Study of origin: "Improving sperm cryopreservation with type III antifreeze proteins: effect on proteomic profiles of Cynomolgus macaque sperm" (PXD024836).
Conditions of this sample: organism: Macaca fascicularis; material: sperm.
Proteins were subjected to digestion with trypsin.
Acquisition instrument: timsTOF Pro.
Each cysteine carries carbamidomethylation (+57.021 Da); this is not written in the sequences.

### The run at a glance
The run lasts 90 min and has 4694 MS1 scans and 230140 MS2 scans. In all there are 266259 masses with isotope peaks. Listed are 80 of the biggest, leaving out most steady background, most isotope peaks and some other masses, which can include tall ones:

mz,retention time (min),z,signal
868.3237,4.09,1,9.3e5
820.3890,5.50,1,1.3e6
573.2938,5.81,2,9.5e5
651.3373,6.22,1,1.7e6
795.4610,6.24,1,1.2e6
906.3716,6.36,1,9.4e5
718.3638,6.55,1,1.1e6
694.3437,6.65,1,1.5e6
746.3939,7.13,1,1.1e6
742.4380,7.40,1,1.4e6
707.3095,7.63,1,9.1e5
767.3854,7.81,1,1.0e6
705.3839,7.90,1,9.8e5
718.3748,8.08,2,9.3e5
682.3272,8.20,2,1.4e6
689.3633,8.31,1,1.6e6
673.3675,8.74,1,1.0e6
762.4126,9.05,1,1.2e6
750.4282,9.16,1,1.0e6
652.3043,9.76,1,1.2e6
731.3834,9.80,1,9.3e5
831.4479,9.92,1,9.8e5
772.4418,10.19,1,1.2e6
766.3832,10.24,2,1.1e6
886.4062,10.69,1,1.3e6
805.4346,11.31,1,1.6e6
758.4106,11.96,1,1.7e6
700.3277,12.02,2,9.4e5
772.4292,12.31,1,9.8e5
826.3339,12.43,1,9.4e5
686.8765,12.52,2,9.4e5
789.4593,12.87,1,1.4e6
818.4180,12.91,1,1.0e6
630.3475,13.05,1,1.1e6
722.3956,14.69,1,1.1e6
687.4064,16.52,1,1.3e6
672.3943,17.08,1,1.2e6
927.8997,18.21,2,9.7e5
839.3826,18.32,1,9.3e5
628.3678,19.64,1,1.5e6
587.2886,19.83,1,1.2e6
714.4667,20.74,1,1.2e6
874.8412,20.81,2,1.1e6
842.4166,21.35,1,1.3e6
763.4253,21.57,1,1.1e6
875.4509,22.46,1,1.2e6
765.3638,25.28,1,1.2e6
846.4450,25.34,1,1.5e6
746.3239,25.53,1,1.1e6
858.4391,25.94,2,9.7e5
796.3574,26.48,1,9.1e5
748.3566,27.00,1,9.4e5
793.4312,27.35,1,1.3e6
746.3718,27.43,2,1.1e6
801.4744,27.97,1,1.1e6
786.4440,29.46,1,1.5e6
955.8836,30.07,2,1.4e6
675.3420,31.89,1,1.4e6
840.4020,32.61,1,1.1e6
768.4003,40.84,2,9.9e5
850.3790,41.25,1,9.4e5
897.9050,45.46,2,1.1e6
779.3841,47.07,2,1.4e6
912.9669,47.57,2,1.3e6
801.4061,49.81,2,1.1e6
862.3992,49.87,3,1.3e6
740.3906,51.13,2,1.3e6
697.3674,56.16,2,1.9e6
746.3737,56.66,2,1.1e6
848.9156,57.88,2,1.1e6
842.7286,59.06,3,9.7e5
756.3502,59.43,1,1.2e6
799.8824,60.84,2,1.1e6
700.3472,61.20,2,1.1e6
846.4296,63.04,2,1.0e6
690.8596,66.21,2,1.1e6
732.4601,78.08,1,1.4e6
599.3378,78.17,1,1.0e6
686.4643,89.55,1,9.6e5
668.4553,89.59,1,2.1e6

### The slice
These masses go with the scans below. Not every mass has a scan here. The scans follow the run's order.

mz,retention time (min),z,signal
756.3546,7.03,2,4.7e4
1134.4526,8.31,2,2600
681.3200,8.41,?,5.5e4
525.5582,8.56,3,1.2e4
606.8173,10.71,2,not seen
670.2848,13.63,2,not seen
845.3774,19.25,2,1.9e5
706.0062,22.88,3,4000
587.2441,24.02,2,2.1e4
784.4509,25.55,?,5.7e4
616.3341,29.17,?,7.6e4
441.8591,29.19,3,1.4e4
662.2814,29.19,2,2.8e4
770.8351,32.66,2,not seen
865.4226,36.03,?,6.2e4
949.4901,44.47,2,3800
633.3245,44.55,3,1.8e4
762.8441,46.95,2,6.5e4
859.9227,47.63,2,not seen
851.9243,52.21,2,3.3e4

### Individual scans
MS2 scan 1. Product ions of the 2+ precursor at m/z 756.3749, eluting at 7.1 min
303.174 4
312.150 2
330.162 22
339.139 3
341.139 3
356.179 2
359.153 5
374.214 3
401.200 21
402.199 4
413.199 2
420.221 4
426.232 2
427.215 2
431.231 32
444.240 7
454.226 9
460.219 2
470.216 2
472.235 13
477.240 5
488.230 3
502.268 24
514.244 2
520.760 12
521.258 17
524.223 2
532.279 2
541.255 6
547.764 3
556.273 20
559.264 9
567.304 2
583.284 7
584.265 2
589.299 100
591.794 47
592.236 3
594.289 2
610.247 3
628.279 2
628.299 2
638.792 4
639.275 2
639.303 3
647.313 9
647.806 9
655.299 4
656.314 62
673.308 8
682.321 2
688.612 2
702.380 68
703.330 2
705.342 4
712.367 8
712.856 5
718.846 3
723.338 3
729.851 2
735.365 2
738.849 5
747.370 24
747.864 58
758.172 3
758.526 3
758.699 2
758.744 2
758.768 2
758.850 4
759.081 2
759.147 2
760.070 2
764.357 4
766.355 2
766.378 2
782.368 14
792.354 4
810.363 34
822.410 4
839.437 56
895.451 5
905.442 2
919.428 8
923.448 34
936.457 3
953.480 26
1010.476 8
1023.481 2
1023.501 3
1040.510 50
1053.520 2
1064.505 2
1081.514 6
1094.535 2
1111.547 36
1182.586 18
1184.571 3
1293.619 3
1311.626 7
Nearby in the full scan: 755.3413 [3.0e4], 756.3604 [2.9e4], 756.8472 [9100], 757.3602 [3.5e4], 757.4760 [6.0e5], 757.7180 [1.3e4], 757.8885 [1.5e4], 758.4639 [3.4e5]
Peak assignments:
ion	m/z
y2 +QR	303.174
y3 +A	374.214
y4 +G	431.231
y5 +A	502.268
y6 +S	589.299
y7 +I	702.380
y8 +H	839.437
y8^2+	420.221
y9 +N	953.480
y9^2+	477.240
y10 +S	1040.510
y10^2+	520.760
y11 +A	1111.547
y11^2+	556.273
y12 +A	1182.586
y12^2+	591.794
y13 +E	1311.626
y13^2+	656.314
y14^2+ +I	712.856
b3 +SIE	330.162
b4 +A	401.200
b5 +A	472.235
b6 +S	559.264
b7 +N	673.308
b8 +H	810.363
b9 +I	923.448
b10 +S	1010.476
b11 +A	1081.514
y8-17	822.410
y9-17	936.457
y10-17	1023.481
y11-17^2+	547.764
y12-17^2+	583.284
y13-18	1293.619
y13-18^2+	647.313
y13-17^2+	647.806
b3-18	312.150
b5-18	454.226
b6-18	541.255
b7-18	655.299
b8-18	792.354
b9-18	905.442
a5	444.240
a8	782.368
a9	895.451
a11	1053.520
precursor-18^2+	747.370
precursor-17^2+	747.864
SNH internal	339.139
EAAS internal	359.153
Match: SIEAASNHISAGAQR
Probability correct: 99%

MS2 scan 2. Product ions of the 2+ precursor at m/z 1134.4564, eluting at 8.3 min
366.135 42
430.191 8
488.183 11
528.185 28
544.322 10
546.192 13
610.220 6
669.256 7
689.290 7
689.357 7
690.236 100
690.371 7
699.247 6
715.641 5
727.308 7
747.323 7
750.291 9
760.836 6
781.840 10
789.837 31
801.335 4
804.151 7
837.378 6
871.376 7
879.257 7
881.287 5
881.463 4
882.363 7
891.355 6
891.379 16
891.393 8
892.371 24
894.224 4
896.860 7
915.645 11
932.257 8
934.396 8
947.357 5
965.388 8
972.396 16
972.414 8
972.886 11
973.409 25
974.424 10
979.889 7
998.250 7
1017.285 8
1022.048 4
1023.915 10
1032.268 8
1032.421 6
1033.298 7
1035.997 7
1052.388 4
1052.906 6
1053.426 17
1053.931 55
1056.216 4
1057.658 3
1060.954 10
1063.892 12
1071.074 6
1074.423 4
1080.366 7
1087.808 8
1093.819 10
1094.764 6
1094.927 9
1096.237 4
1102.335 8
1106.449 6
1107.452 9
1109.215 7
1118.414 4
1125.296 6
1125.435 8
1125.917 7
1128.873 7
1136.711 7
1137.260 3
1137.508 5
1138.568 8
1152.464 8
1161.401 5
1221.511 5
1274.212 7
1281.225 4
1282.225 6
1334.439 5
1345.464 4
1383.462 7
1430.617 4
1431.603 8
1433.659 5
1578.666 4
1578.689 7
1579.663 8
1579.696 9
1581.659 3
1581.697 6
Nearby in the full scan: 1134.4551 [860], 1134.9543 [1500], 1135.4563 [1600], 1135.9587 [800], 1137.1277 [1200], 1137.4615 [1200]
Peak assignments: none made
Match: unassigned

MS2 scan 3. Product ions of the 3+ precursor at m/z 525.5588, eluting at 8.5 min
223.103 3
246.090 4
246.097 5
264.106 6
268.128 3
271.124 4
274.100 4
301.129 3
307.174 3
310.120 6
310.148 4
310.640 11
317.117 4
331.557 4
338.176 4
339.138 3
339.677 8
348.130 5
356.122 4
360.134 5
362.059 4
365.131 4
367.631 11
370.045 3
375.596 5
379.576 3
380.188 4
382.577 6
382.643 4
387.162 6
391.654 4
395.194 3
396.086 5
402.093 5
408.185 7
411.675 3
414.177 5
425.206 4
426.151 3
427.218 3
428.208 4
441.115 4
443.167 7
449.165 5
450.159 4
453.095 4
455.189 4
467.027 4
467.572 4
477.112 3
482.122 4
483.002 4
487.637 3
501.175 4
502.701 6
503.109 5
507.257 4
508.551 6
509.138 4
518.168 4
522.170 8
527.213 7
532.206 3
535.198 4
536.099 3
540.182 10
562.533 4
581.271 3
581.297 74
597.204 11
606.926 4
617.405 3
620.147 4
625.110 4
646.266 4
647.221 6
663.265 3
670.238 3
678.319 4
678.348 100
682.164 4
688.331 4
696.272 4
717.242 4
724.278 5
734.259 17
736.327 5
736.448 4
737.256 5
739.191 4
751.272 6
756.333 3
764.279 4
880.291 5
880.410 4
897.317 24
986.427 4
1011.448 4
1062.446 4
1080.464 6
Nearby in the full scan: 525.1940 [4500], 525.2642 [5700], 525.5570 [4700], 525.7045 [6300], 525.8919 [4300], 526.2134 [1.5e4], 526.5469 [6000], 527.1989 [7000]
Peak assignments:
ion	m/z
y2 +YR	338.176
y3 +S	425.206
y5 +GV	581.297
y6 +P	678.348
y6^2+	339.677
y8 +SD	880.410
y9 +M	1011.448
y10 +S[Dehydrated]	1080.464
b2 +YH	301.129
b6^2+	348.130
b7^2+ +S	391.654
b8 +D	897.317
b8^2+	449.165
y3-17	408.185
y4-17	507.257
y10-18	1062.446
b6-18^2+	339.138
b7-18	764.279
b7-18^2+	382.643
GHS[Dehydrated]-18 internal	246.097
GHS[Dehydrated] internal	264.106
Match: YHGHS[Dehydrated]MSDPGVSYR
Probability correct: 85%
Alternatives: something else - 15%

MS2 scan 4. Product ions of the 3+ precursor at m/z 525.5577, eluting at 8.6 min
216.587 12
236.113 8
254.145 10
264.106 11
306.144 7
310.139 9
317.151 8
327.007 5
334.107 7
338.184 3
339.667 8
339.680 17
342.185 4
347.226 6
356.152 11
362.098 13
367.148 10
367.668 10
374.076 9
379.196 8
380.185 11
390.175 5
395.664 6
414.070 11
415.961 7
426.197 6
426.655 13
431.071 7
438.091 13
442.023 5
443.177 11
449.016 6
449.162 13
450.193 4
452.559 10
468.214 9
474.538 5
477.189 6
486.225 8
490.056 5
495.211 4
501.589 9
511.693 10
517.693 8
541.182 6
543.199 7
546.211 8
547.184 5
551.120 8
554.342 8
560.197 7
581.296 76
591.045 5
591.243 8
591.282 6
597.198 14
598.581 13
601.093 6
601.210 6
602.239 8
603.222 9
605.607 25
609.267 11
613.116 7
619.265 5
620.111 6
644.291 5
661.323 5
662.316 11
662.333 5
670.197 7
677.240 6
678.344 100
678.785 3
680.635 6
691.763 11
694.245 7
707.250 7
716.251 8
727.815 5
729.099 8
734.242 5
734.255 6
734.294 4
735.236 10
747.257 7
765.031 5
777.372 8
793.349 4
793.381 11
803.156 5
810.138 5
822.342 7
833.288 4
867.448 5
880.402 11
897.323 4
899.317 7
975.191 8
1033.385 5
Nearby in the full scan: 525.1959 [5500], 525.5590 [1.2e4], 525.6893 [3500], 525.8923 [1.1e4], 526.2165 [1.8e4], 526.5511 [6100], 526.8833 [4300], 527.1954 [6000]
The same precursor as scan 3 and at about the same time. The peaks in common include scan 3's b8, b8^2+, y2, y5, y6, y6^2+ and y8.
Peak assignments:
ion	m/z
y2 +YR	338.184
y5 +GVS	581.296
y6 +P	678.344
y6^2+	339.680
y7 +D	793.381
y8 +S	880.402
y11^2+ +HS[Dehydrated]M	609.267
b4	495.211
b8	897.323
b8^2+	449.162
b12^2+	619.265
y6-17	661.323
b4-18	477.189
b5-18	546.211
b10-18	1033.385
GHS[Dehydrated] internal	264.106
MSD internal	334.107
Match: YHGHS[Dehydrated]MSDPGVSYR
Probability correct: 80%
Alternatives: YHGHSMS[Dehydrated]DPGVSYR - 5%; something else - 15%
Localization is not certain.

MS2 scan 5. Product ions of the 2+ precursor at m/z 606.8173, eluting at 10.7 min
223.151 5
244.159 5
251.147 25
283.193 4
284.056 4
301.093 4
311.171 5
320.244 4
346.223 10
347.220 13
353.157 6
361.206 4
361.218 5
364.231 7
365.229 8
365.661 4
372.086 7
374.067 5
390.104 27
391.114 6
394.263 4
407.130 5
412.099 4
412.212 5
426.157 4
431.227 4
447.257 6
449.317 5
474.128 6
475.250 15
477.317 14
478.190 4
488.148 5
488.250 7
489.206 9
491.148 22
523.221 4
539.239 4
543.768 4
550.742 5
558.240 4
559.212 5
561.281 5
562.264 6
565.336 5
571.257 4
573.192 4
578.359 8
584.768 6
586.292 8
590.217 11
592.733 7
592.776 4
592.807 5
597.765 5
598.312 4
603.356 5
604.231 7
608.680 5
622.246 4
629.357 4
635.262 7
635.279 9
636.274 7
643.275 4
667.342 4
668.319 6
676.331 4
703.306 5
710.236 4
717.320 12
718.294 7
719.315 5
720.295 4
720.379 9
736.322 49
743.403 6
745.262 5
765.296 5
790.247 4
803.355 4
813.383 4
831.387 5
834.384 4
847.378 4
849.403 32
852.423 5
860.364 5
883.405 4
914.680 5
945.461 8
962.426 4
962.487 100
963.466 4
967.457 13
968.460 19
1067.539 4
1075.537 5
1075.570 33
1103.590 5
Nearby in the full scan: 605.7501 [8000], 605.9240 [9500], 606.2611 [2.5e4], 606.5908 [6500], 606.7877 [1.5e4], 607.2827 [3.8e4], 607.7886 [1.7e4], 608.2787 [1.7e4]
Peak assignments:
ion	m/z
y3 +DVK	361.206
y4 +N	475.250
y5 +C	635.279
y6 +T	736.322
y7 +I	849.403
y8 +I	962.487
y9 +I	1075.570
b2 +HI	251.147
b3 +I	364.231
b4 +I	477.317
b5 +T	578.359
b7 +CN	852.423
b8 +D	967.457
y7-18	831.387
y8-17	945.461
b3-18	346.223
b6-18	720.379
a2	223.151
a4	449.317
precursor-17^2+	598.312
CND internal	390.104
IITC internal	488.250
ITCN internal	489.206
TCND internal	491.148
Match: HIIITCNDVK
Probability correct: 99%

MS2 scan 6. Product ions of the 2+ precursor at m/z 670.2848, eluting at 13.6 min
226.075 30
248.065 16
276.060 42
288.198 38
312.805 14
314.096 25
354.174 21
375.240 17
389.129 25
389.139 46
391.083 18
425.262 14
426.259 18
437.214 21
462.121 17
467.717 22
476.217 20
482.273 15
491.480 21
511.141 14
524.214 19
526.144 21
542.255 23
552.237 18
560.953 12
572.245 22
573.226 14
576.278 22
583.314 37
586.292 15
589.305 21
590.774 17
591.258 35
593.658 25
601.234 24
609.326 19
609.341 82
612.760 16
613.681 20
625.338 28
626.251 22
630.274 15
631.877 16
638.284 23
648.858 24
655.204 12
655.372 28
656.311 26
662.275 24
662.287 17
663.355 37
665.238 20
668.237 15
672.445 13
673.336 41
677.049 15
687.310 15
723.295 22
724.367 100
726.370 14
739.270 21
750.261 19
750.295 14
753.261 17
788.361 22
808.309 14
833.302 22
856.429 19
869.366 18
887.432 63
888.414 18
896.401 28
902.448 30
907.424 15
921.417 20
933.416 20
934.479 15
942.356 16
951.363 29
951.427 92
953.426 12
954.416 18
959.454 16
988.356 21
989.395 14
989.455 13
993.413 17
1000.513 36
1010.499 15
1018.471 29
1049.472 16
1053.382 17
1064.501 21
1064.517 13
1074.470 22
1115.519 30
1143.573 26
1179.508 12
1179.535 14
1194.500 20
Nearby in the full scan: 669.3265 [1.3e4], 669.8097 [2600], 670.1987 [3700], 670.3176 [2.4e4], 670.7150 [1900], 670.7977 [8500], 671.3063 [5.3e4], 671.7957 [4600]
Peak assignments:
ion	m/z
y2 +LR	288.198
y3 +H	425.262
y5 +TM[Oxidation]	673.336
y6 +D	788.361
y7 +Y	951.427
y7^2+	476.217
y8 +I	1064.517
y9 +D	1179.535
b2 +CD	276.060
b3 +I	389.139
y5-64	609.341
y5-17	656.311
y6-64	724.367
y7-64	887.432
y7-18	933.416
y7-17^2+	467.717
y8-64	1000.513
b6-18	750.261
a2	248.065
precursor-64^2+	638.284
Match: CDIYDTM[Oxidation]HLR
Probability correct: 99%

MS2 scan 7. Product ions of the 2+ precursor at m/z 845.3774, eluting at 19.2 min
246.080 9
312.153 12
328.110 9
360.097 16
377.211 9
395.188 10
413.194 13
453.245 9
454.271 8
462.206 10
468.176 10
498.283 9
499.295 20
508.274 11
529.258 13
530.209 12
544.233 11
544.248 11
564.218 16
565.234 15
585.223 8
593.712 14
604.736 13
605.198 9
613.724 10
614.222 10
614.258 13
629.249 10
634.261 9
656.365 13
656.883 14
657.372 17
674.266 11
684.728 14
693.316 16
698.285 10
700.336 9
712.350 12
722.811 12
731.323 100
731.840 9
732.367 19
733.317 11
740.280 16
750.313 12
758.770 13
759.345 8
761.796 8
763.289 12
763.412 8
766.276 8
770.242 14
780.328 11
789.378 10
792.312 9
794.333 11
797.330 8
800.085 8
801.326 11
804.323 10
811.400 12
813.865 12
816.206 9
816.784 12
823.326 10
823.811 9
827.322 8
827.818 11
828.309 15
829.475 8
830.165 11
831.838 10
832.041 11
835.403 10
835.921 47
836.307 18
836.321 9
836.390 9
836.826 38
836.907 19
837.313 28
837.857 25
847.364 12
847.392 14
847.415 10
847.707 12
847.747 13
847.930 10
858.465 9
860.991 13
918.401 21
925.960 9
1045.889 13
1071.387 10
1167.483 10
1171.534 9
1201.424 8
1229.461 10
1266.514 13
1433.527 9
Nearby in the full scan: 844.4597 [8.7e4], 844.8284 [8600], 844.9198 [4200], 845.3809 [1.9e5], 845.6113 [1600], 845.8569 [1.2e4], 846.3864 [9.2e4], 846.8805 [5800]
Peak assignments:
ion	m/z
y4	564.218
y7 +PEK	918.401
y12^2+	731.323
y6-17	804.323
y12-17^2+	722.811
y13-17^2+	780.328
b5-18	508.274
precursor-18^2+	836.390
Match: IDPVTMDPEKPCCK
Probability correct: 45%
Alternatives: something else - 55%

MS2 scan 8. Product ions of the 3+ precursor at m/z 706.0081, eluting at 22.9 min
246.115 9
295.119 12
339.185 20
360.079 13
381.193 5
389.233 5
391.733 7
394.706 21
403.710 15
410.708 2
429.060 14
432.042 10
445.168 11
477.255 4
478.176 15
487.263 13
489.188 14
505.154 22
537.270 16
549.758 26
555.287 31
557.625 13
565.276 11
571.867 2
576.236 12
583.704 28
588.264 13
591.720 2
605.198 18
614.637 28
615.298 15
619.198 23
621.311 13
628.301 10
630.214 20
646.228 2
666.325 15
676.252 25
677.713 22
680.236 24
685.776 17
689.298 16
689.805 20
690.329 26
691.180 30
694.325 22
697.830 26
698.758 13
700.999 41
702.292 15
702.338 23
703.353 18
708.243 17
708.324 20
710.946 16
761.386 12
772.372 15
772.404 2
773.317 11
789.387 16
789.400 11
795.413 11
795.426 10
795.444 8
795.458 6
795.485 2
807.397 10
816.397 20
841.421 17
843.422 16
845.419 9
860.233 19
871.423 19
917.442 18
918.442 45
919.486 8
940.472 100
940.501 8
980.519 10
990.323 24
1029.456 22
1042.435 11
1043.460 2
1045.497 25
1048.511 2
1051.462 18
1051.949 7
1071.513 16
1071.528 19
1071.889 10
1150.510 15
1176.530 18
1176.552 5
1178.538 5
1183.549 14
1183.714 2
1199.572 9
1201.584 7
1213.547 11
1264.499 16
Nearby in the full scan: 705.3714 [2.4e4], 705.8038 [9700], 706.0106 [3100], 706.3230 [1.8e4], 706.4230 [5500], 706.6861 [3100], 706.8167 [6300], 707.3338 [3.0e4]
Peak assignments:
ion	m/z
y7	843.422
y8 +P	940.472
y9 +M	1071.528
y10 +Q	1199.572
b5	555.287
b7 +FS	789.387
b8 +Q	917.442
b9 +Q	1045.497
b10 +M	1176.552
b5-18	537.270
b7-17	772.372
b11-18^2+	628.301
a7	761.386
Match: RVPDSFSQQMPETSHLTR
Probability correct: 90%

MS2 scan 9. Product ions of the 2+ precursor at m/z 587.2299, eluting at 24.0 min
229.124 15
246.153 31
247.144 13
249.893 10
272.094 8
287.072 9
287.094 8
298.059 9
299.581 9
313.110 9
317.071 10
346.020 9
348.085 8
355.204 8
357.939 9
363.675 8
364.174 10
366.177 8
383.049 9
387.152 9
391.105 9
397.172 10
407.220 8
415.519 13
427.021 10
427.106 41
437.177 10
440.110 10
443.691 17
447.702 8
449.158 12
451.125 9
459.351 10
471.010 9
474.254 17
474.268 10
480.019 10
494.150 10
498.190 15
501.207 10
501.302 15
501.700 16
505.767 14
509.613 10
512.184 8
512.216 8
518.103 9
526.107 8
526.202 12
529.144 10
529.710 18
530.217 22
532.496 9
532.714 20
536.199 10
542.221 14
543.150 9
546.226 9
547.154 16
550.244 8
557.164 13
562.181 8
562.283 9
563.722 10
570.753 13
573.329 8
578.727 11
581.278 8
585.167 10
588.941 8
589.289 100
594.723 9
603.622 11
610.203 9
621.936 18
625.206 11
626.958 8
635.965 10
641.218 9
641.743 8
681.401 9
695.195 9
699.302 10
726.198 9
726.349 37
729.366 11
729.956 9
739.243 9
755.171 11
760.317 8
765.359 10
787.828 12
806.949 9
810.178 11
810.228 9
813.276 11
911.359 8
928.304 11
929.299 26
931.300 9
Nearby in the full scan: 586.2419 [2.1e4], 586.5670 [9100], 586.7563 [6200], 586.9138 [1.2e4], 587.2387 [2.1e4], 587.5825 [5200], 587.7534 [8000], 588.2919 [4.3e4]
Peak assignments:
ion	m/z
y2 +AR	246.153
y4 +LD	474.268
y5 +D	589.289
y6 +H	726.349
y6^2+	363.675
y7^2+ +C	443.691
y8^2+ +D	501.207
y9^2+ +G	529.710
b5	585.167
b7 +DL	813.276
b8 +D	928.304
y2-17	229.124
HDL internal	366.177
CHDL internal	526.202
y9^2+ isotope	530.217
Match: DGDCHDLDAR
Probability correct: 99%

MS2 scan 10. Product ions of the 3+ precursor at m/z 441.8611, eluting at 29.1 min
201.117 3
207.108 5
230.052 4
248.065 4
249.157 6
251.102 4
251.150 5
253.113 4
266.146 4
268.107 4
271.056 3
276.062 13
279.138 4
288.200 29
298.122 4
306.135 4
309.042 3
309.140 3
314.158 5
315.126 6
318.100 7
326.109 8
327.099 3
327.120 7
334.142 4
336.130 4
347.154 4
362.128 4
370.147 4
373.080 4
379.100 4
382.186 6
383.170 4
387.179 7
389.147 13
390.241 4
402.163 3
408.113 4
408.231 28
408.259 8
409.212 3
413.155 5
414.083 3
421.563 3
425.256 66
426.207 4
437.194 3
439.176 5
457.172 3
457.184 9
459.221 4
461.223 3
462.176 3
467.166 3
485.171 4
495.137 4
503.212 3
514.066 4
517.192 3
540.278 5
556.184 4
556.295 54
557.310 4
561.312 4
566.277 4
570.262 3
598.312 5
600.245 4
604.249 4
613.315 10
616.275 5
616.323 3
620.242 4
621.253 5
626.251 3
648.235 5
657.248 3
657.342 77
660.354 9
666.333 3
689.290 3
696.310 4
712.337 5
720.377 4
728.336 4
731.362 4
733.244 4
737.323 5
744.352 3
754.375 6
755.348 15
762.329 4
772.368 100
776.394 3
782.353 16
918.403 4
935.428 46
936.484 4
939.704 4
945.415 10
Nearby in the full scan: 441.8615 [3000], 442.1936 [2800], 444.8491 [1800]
Against scan 6, this peptide measures about 15.99 Da lighter. Shared peaks include that scan's b2, b3, y2 and y3. Shifted by that mass: that scan's y5 to 657.342, y6 to 772.368, y7 to 935.428.
Peak assignments:
ion	m/z
y2 +LR	288.200
y3 +H	425.256
y4 +M	556.295
y5 +T	657.342
y6 +D	772.368
y7 +Y	935.428
b2 +CD	276.062
b3 +I	389.147
y3-17	408.231
y6-17	755.348
y7-17	918.403
a2	248.065
TMH internal	370.147
MHL internal	382.186
Match: CDIYDTMHLR
Probability correct: 99%

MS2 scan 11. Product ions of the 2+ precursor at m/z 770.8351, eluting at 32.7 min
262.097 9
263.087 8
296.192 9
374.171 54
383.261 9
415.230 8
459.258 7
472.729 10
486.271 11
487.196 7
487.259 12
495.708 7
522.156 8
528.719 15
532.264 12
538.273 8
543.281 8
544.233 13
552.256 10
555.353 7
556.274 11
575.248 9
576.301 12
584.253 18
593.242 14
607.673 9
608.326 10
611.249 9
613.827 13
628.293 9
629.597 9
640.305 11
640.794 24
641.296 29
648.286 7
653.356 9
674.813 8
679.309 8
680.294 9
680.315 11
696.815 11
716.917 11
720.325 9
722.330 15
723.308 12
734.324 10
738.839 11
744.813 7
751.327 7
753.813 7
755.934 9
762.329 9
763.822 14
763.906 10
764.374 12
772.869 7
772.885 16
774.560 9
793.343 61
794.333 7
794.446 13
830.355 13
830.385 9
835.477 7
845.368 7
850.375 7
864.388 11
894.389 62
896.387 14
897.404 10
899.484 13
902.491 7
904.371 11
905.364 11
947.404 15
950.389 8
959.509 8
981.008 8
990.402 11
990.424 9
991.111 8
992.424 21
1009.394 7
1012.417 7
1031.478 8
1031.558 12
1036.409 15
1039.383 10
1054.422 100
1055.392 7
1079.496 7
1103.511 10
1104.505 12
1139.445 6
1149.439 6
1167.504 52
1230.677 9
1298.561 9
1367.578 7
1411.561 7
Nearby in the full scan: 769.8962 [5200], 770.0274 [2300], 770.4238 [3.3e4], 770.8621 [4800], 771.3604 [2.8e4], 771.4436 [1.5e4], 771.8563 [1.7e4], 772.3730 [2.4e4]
Peak assignments:
ion	m/z
y4	532.264
y5 +M[Oxidation]	679.309
y6 +N	793.343
y7 +T	894.389
y8 +C	1054.422
y9 +I	1167.504
y9^2+	584.253
y10^2+ +L	640.794
b3 +EML	374.171
b4 +I	487.259
b8	1009.394
y8-64	990.424
y8-18	1036.409
y9-64	1103.511
y9-64^2+	552.256
y9-18^2+	575.248
a4	459.258
precursor-64^2+	738.839
precursor-17^2+	762.329
y10^2+ isotope	641.296
y9-64 isotope	1104.505
Match: EMLICTNM[Oxidation]EDLR
Probability correct: 99%

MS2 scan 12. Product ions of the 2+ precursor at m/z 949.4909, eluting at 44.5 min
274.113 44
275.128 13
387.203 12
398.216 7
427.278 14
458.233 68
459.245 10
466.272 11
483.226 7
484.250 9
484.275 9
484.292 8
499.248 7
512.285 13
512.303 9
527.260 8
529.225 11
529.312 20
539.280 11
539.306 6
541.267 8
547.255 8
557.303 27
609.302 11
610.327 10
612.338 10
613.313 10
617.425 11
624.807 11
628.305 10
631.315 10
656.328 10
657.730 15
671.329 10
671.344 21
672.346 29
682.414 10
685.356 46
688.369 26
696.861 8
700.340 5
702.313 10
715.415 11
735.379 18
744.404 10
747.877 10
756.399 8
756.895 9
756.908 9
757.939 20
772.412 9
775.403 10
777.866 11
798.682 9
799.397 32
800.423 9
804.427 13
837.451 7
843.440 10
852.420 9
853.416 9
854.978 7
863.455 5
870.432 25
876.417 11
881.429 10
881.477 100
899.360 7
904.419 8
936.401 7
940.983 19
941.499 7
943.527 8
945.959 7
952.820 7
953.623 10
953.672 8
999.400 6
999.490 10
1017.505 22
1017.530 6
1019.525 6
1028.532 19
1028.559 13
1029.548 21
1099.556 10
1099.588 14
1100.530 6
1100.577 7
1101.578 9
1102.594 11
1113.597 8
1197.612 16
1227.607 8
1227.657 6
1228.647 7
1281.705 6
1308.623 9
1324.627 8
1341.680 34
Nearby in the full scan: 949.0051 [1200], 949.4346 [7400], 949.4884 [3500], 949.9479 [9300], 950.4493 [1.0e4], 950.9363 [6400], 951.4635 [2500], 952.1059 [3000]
Peak assignments:
ion	m/z
y4	484.292
y6 +SN	685.356
y8 +PV	881.477
y9 +F	1028.559
y10 +A	1099.588
y11 +Q	1227.657
y12 +N	1341.680
y14^2+ +AV	756.399
b2 +SW	274.113
b3 +L	387.203
b4 +A	458.233
b5 +V	557.303
b6 +N	671.344
b7 +Q	799.397
b8 +A	870.432
b9 +F	1017.505
y4-18	466.272
y8-18	863.455
y12-17	1324.627
y14-17^2+	747.877
y15-17^2+	804.427
b5-18	539.306
b8-18	852.420
b8-17	853.416
b9-18	999.490
a5	529.312
precursor-17^2+	940.983
PVSNT internal	499.248
y14^2+ isotope	756.895
Match: SWLAVNQAFPVSNTHVK
Probability correct: 99%

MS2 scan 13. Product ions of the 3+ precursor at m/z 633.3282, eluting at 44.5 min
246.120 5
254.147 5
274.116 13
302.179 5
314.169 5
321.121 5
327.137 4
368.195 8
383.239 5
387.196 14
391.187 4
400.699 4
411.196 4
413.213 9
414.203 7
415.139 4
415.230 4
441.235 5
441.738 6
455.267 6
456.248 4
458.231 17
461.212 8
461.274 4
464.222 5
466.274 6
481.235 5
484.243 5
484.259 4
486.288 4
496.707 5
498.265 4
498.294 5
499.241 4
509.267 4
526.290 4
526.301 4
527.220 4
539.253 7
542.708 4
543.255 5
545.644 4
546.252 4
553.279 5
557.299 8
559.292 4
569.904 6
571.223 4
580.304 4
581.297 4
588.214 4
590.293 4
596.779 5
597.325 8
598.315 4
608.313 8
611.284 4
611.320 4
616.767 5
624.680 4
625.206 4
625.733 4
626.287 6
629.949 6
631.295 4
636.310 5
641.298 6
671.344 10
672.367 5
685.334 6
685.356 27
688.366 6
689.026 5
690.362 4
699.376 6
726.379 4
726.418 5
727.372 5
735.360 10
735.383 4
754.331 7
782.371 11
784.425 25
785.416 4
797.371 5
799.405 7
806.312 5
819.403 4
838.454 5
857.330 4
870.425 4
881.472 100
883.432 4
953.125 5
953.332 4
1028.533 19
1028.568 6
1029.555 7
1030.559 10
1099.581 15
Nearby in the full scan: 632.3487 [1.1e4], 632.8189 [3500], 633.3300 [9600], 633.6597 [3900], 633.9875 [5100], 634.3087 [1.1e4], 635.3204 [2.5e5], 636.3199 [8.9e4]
Same neutral mass as scan 12, at another charge and at about the same time. The peaks in common include that scan's b4, b5, b6, b7, b8, y6, y8 and y10.
Peak assignments:
ion	m/z
y3 +HVK	383.239
y5 +NT	598.315
y6 +S	685.356
y7 +V	784.425
y8 +P	881.472
y8^2+	441.235
y9 +F	1028.533
y10 +A	1099.581
b2 +SW	274.116
b3 +L	387.196
b4 +A	458.231
b5 +V	557.299
b6 +N	671.344
b7 +Q	799.405
b8 +A	870.425
y4-18	466.274
y5-18	580.304
y5-17	581.297
b7-17	782.371
a2	246.120
AVNQ internal	413.213
AFPV internal	415.230
NQAF internal	461.212
Match: SWLAVNQAFPVSNTHVK
Probability correct: 99%

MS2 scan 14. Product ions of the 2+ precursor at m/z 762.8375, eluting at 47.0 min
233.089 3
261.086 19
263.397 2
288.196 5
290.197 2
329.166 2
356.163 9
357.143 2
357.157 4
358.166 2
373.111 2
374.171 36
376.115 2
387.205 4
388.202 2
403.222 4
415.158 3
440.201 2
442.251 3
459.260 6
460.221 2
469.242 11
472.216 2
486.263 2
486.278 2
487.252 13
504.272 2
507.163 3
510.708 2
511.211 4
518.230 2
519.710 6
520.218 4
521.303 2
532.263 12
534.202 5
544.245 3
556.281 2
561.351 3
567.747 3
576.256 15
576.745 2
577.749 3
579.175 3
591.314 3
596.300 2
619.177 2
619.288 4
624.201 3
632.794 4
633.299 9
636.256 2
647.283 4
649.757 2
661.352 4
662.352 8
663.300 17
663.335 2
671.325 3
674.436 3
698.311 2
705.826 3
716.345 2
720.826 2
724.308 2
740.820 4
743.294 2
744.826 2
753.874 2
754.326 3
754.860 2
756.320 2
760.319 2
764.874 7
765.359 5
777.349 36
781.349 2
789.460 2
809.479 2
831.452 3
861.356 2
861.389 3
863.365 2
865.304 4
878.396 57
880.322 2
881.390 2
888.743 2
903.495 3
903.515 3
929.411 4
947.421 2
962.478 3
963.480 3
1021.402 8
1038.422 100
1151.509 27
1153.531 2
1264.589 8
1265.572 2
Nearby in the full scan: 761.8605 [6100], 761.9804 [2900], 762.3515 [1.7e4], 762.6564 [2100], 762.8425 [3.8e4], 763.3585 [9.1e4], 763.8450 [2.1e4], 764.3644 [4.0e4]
Compared with scan 11, the neutral mass is about 16.00 Da lighter. Recurring here: that scan's b3, b4 and y4. Shifted by that mass: that scan's y5 to 663.300, y6 to 777.349, y7 to 878.396, y8 to 1038.422, y9 to 1151.509.
Peak assignments:
ion	m/z
y2 +LR	288.196
y3 +D	403.222
y4 +E	532.263
y5 +M	663.300
y6 +N	777.349
y7 +T	878.396
y8 +C	1038.422
y8^2+	519.710
y9 +I	1151.509
y9^2+	576.256
y10 +L	1264.589
y10^2+	632.794
y11^2+ +M	698.311
b2 +EM	261.086
b3 +L	374.171
b4 +I	487.252
b5 +C	647.283
y6-17	760.319
y7-17	861.356
y8-17	1021.402
y8-18^2+	510.708
y9-17^2+	567.747
b3-18	356.163
b4-18	469.242
a2	233.089
a4	459.260
a5	619.288
precursor-17^2+	754.326
MED internal	376.115
CTNM internal	507.163
Match: EMLICTNMEDLR
Probability correct: 99%

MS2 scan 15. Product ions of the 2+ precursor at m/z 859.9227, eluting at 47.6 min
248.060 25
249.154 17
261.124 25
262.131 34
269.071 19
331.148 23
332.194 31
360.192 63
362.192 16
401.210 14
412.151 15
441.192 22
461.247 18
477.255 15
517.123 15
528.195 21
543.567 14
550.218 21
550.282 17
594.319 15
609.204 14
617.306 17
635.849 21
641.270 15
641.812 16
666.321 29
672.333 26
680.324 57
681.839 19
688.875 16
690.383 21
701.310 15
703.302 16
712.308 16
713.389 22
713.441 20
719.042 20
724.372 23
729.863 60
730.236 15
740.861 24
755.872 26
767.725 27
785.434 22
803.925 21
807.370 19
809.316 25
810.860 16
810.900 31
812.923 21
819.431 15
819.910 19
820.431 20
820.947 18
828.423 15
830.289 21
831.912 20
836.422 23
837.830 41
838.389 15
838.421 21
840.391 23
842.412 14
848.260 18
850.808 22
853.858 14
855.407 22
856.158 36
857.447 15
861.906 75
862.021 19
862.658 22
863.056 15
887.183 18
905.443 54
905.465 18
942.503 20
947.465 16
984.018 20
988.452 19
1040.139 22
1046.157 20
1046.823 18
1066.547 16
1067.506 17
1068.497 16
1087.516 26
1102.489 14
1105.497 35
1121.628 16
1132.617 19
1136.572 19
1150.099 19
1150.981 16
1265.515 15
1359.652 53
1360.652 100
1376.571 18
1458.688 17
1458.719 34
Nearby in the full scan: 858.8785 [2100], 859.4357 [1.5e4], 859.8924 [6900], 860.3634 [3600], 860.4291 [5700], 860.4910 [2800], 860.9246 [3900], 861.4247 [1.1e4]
Peak assignments:
ion	m/z
y8	905.443
y12	1359.652
y12^2+	680.324
y13 +V	1458.719
y13^2+	729.863
b2 +LM[Oxidation]	261.124
b3 +V	360.192
b6 +PED	701.310
a3	332.194
Match: LM[Oxidation]VPEDISELETAQK
Probability correct: 90%

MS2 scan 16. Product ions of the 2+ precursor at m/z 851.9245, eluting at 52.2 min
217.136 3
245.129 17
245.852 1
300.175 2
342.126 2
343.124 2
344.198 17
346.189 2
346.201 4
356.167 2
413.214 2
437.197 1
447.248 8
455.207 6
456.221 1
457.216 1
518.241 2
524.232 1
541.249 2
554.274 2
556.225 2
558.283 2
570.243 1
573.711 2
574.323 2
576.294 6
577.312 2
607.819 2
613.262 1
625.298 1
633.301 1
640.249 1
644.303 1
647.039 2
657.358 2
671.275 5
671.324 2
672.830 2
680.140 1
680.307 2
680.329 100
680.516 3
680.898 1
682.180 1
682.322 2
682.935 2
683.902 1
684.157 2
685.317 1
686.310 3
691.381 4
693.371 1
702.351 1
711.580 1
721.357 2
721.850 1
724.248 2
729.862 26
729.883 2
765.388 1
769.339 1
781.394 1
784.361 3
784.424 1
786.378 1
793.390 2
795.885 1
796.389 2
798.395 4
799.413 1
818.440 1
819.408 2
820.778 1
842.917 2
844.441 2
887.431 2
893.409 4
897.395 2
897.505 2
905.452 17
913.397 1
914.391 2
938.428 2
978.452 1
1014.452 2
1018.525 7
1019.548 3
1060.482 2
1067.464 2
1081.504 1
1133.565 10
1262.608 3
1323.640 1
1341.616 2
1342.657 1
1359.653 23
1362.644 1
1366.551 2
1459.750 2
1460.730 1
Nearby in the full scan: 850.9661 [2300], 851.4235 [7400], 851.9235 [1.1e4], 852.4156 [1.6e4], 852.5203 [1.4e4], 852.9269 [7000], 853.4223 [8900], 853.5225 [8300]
Compared with scan 15, the neutral mass is about 16.00 Da lighter. Shared peaks include that scan's y8, y12, y12^2+ and y13^2+. Shifted by that mass: that scan's b2 to 245.129, b3 to 344.198, b6 to 685.317.
Peak assignments:
ion	m/z
y3 +AQK	346.201
y4 +T	447.248
y5 +E	576.294
y8 +SEL	905.452
y9 +I	1018.525
y10 +D	1133.565
y11 +E	1262.608
y12 +P	1359.653
y12^2+	680.329
y13^2+ +V	729.862
b2 +LM	245.129
b3 +V	344.198
b6 +PED	685.317
b7 +I	798.395
y5-18	558.283
y8-18	887.431
y12-18^2+	671.324
y13-17^2+	721.357
y14-18^2+	786.378
a2	217.136
precursor-18^2+	842.917
PED internal	342.126
PEDI internal	455.207
Match: LMVPEDISELETAQK
Probability correct: 99%

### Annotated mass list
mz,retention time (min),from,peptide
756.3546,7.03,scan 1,SIEAASNHISAGAQR
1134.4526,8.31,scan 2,not assigned
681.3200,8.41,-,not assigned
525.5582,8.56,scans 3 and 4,YHGHS[Dehydrated]MSDPGVSYR
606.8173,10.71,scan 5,HIIITCNDVK
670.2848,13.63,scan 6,CDIYDTM[Oxidation]HLR
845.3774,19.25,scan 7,IDPVTMDPEKPCCK (only a guess)
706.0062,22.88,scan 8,RVPDSFSQQMPETSHLTR
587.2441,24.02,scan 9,DGDCHDLDAR
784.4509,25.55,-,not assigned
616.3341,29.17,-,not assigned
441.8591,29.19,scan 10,CDIYDTMHLR
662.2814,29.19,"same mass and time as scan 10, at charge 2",CDIYDTMHLR
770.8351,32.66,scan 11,EMLICTNM[Oxidation]EDLR
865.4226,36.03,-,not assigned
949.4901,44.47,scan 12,SWLAVNQAFPVSNTHVK
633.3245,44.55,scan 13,SWLAVNQAFPVSNTHVK
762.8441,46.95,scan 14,EMLICTNMEDLR
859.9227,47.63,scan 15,LM[Oxidation]VPEDISELETAQK
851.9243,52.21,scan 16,LMVPEDISELETAQK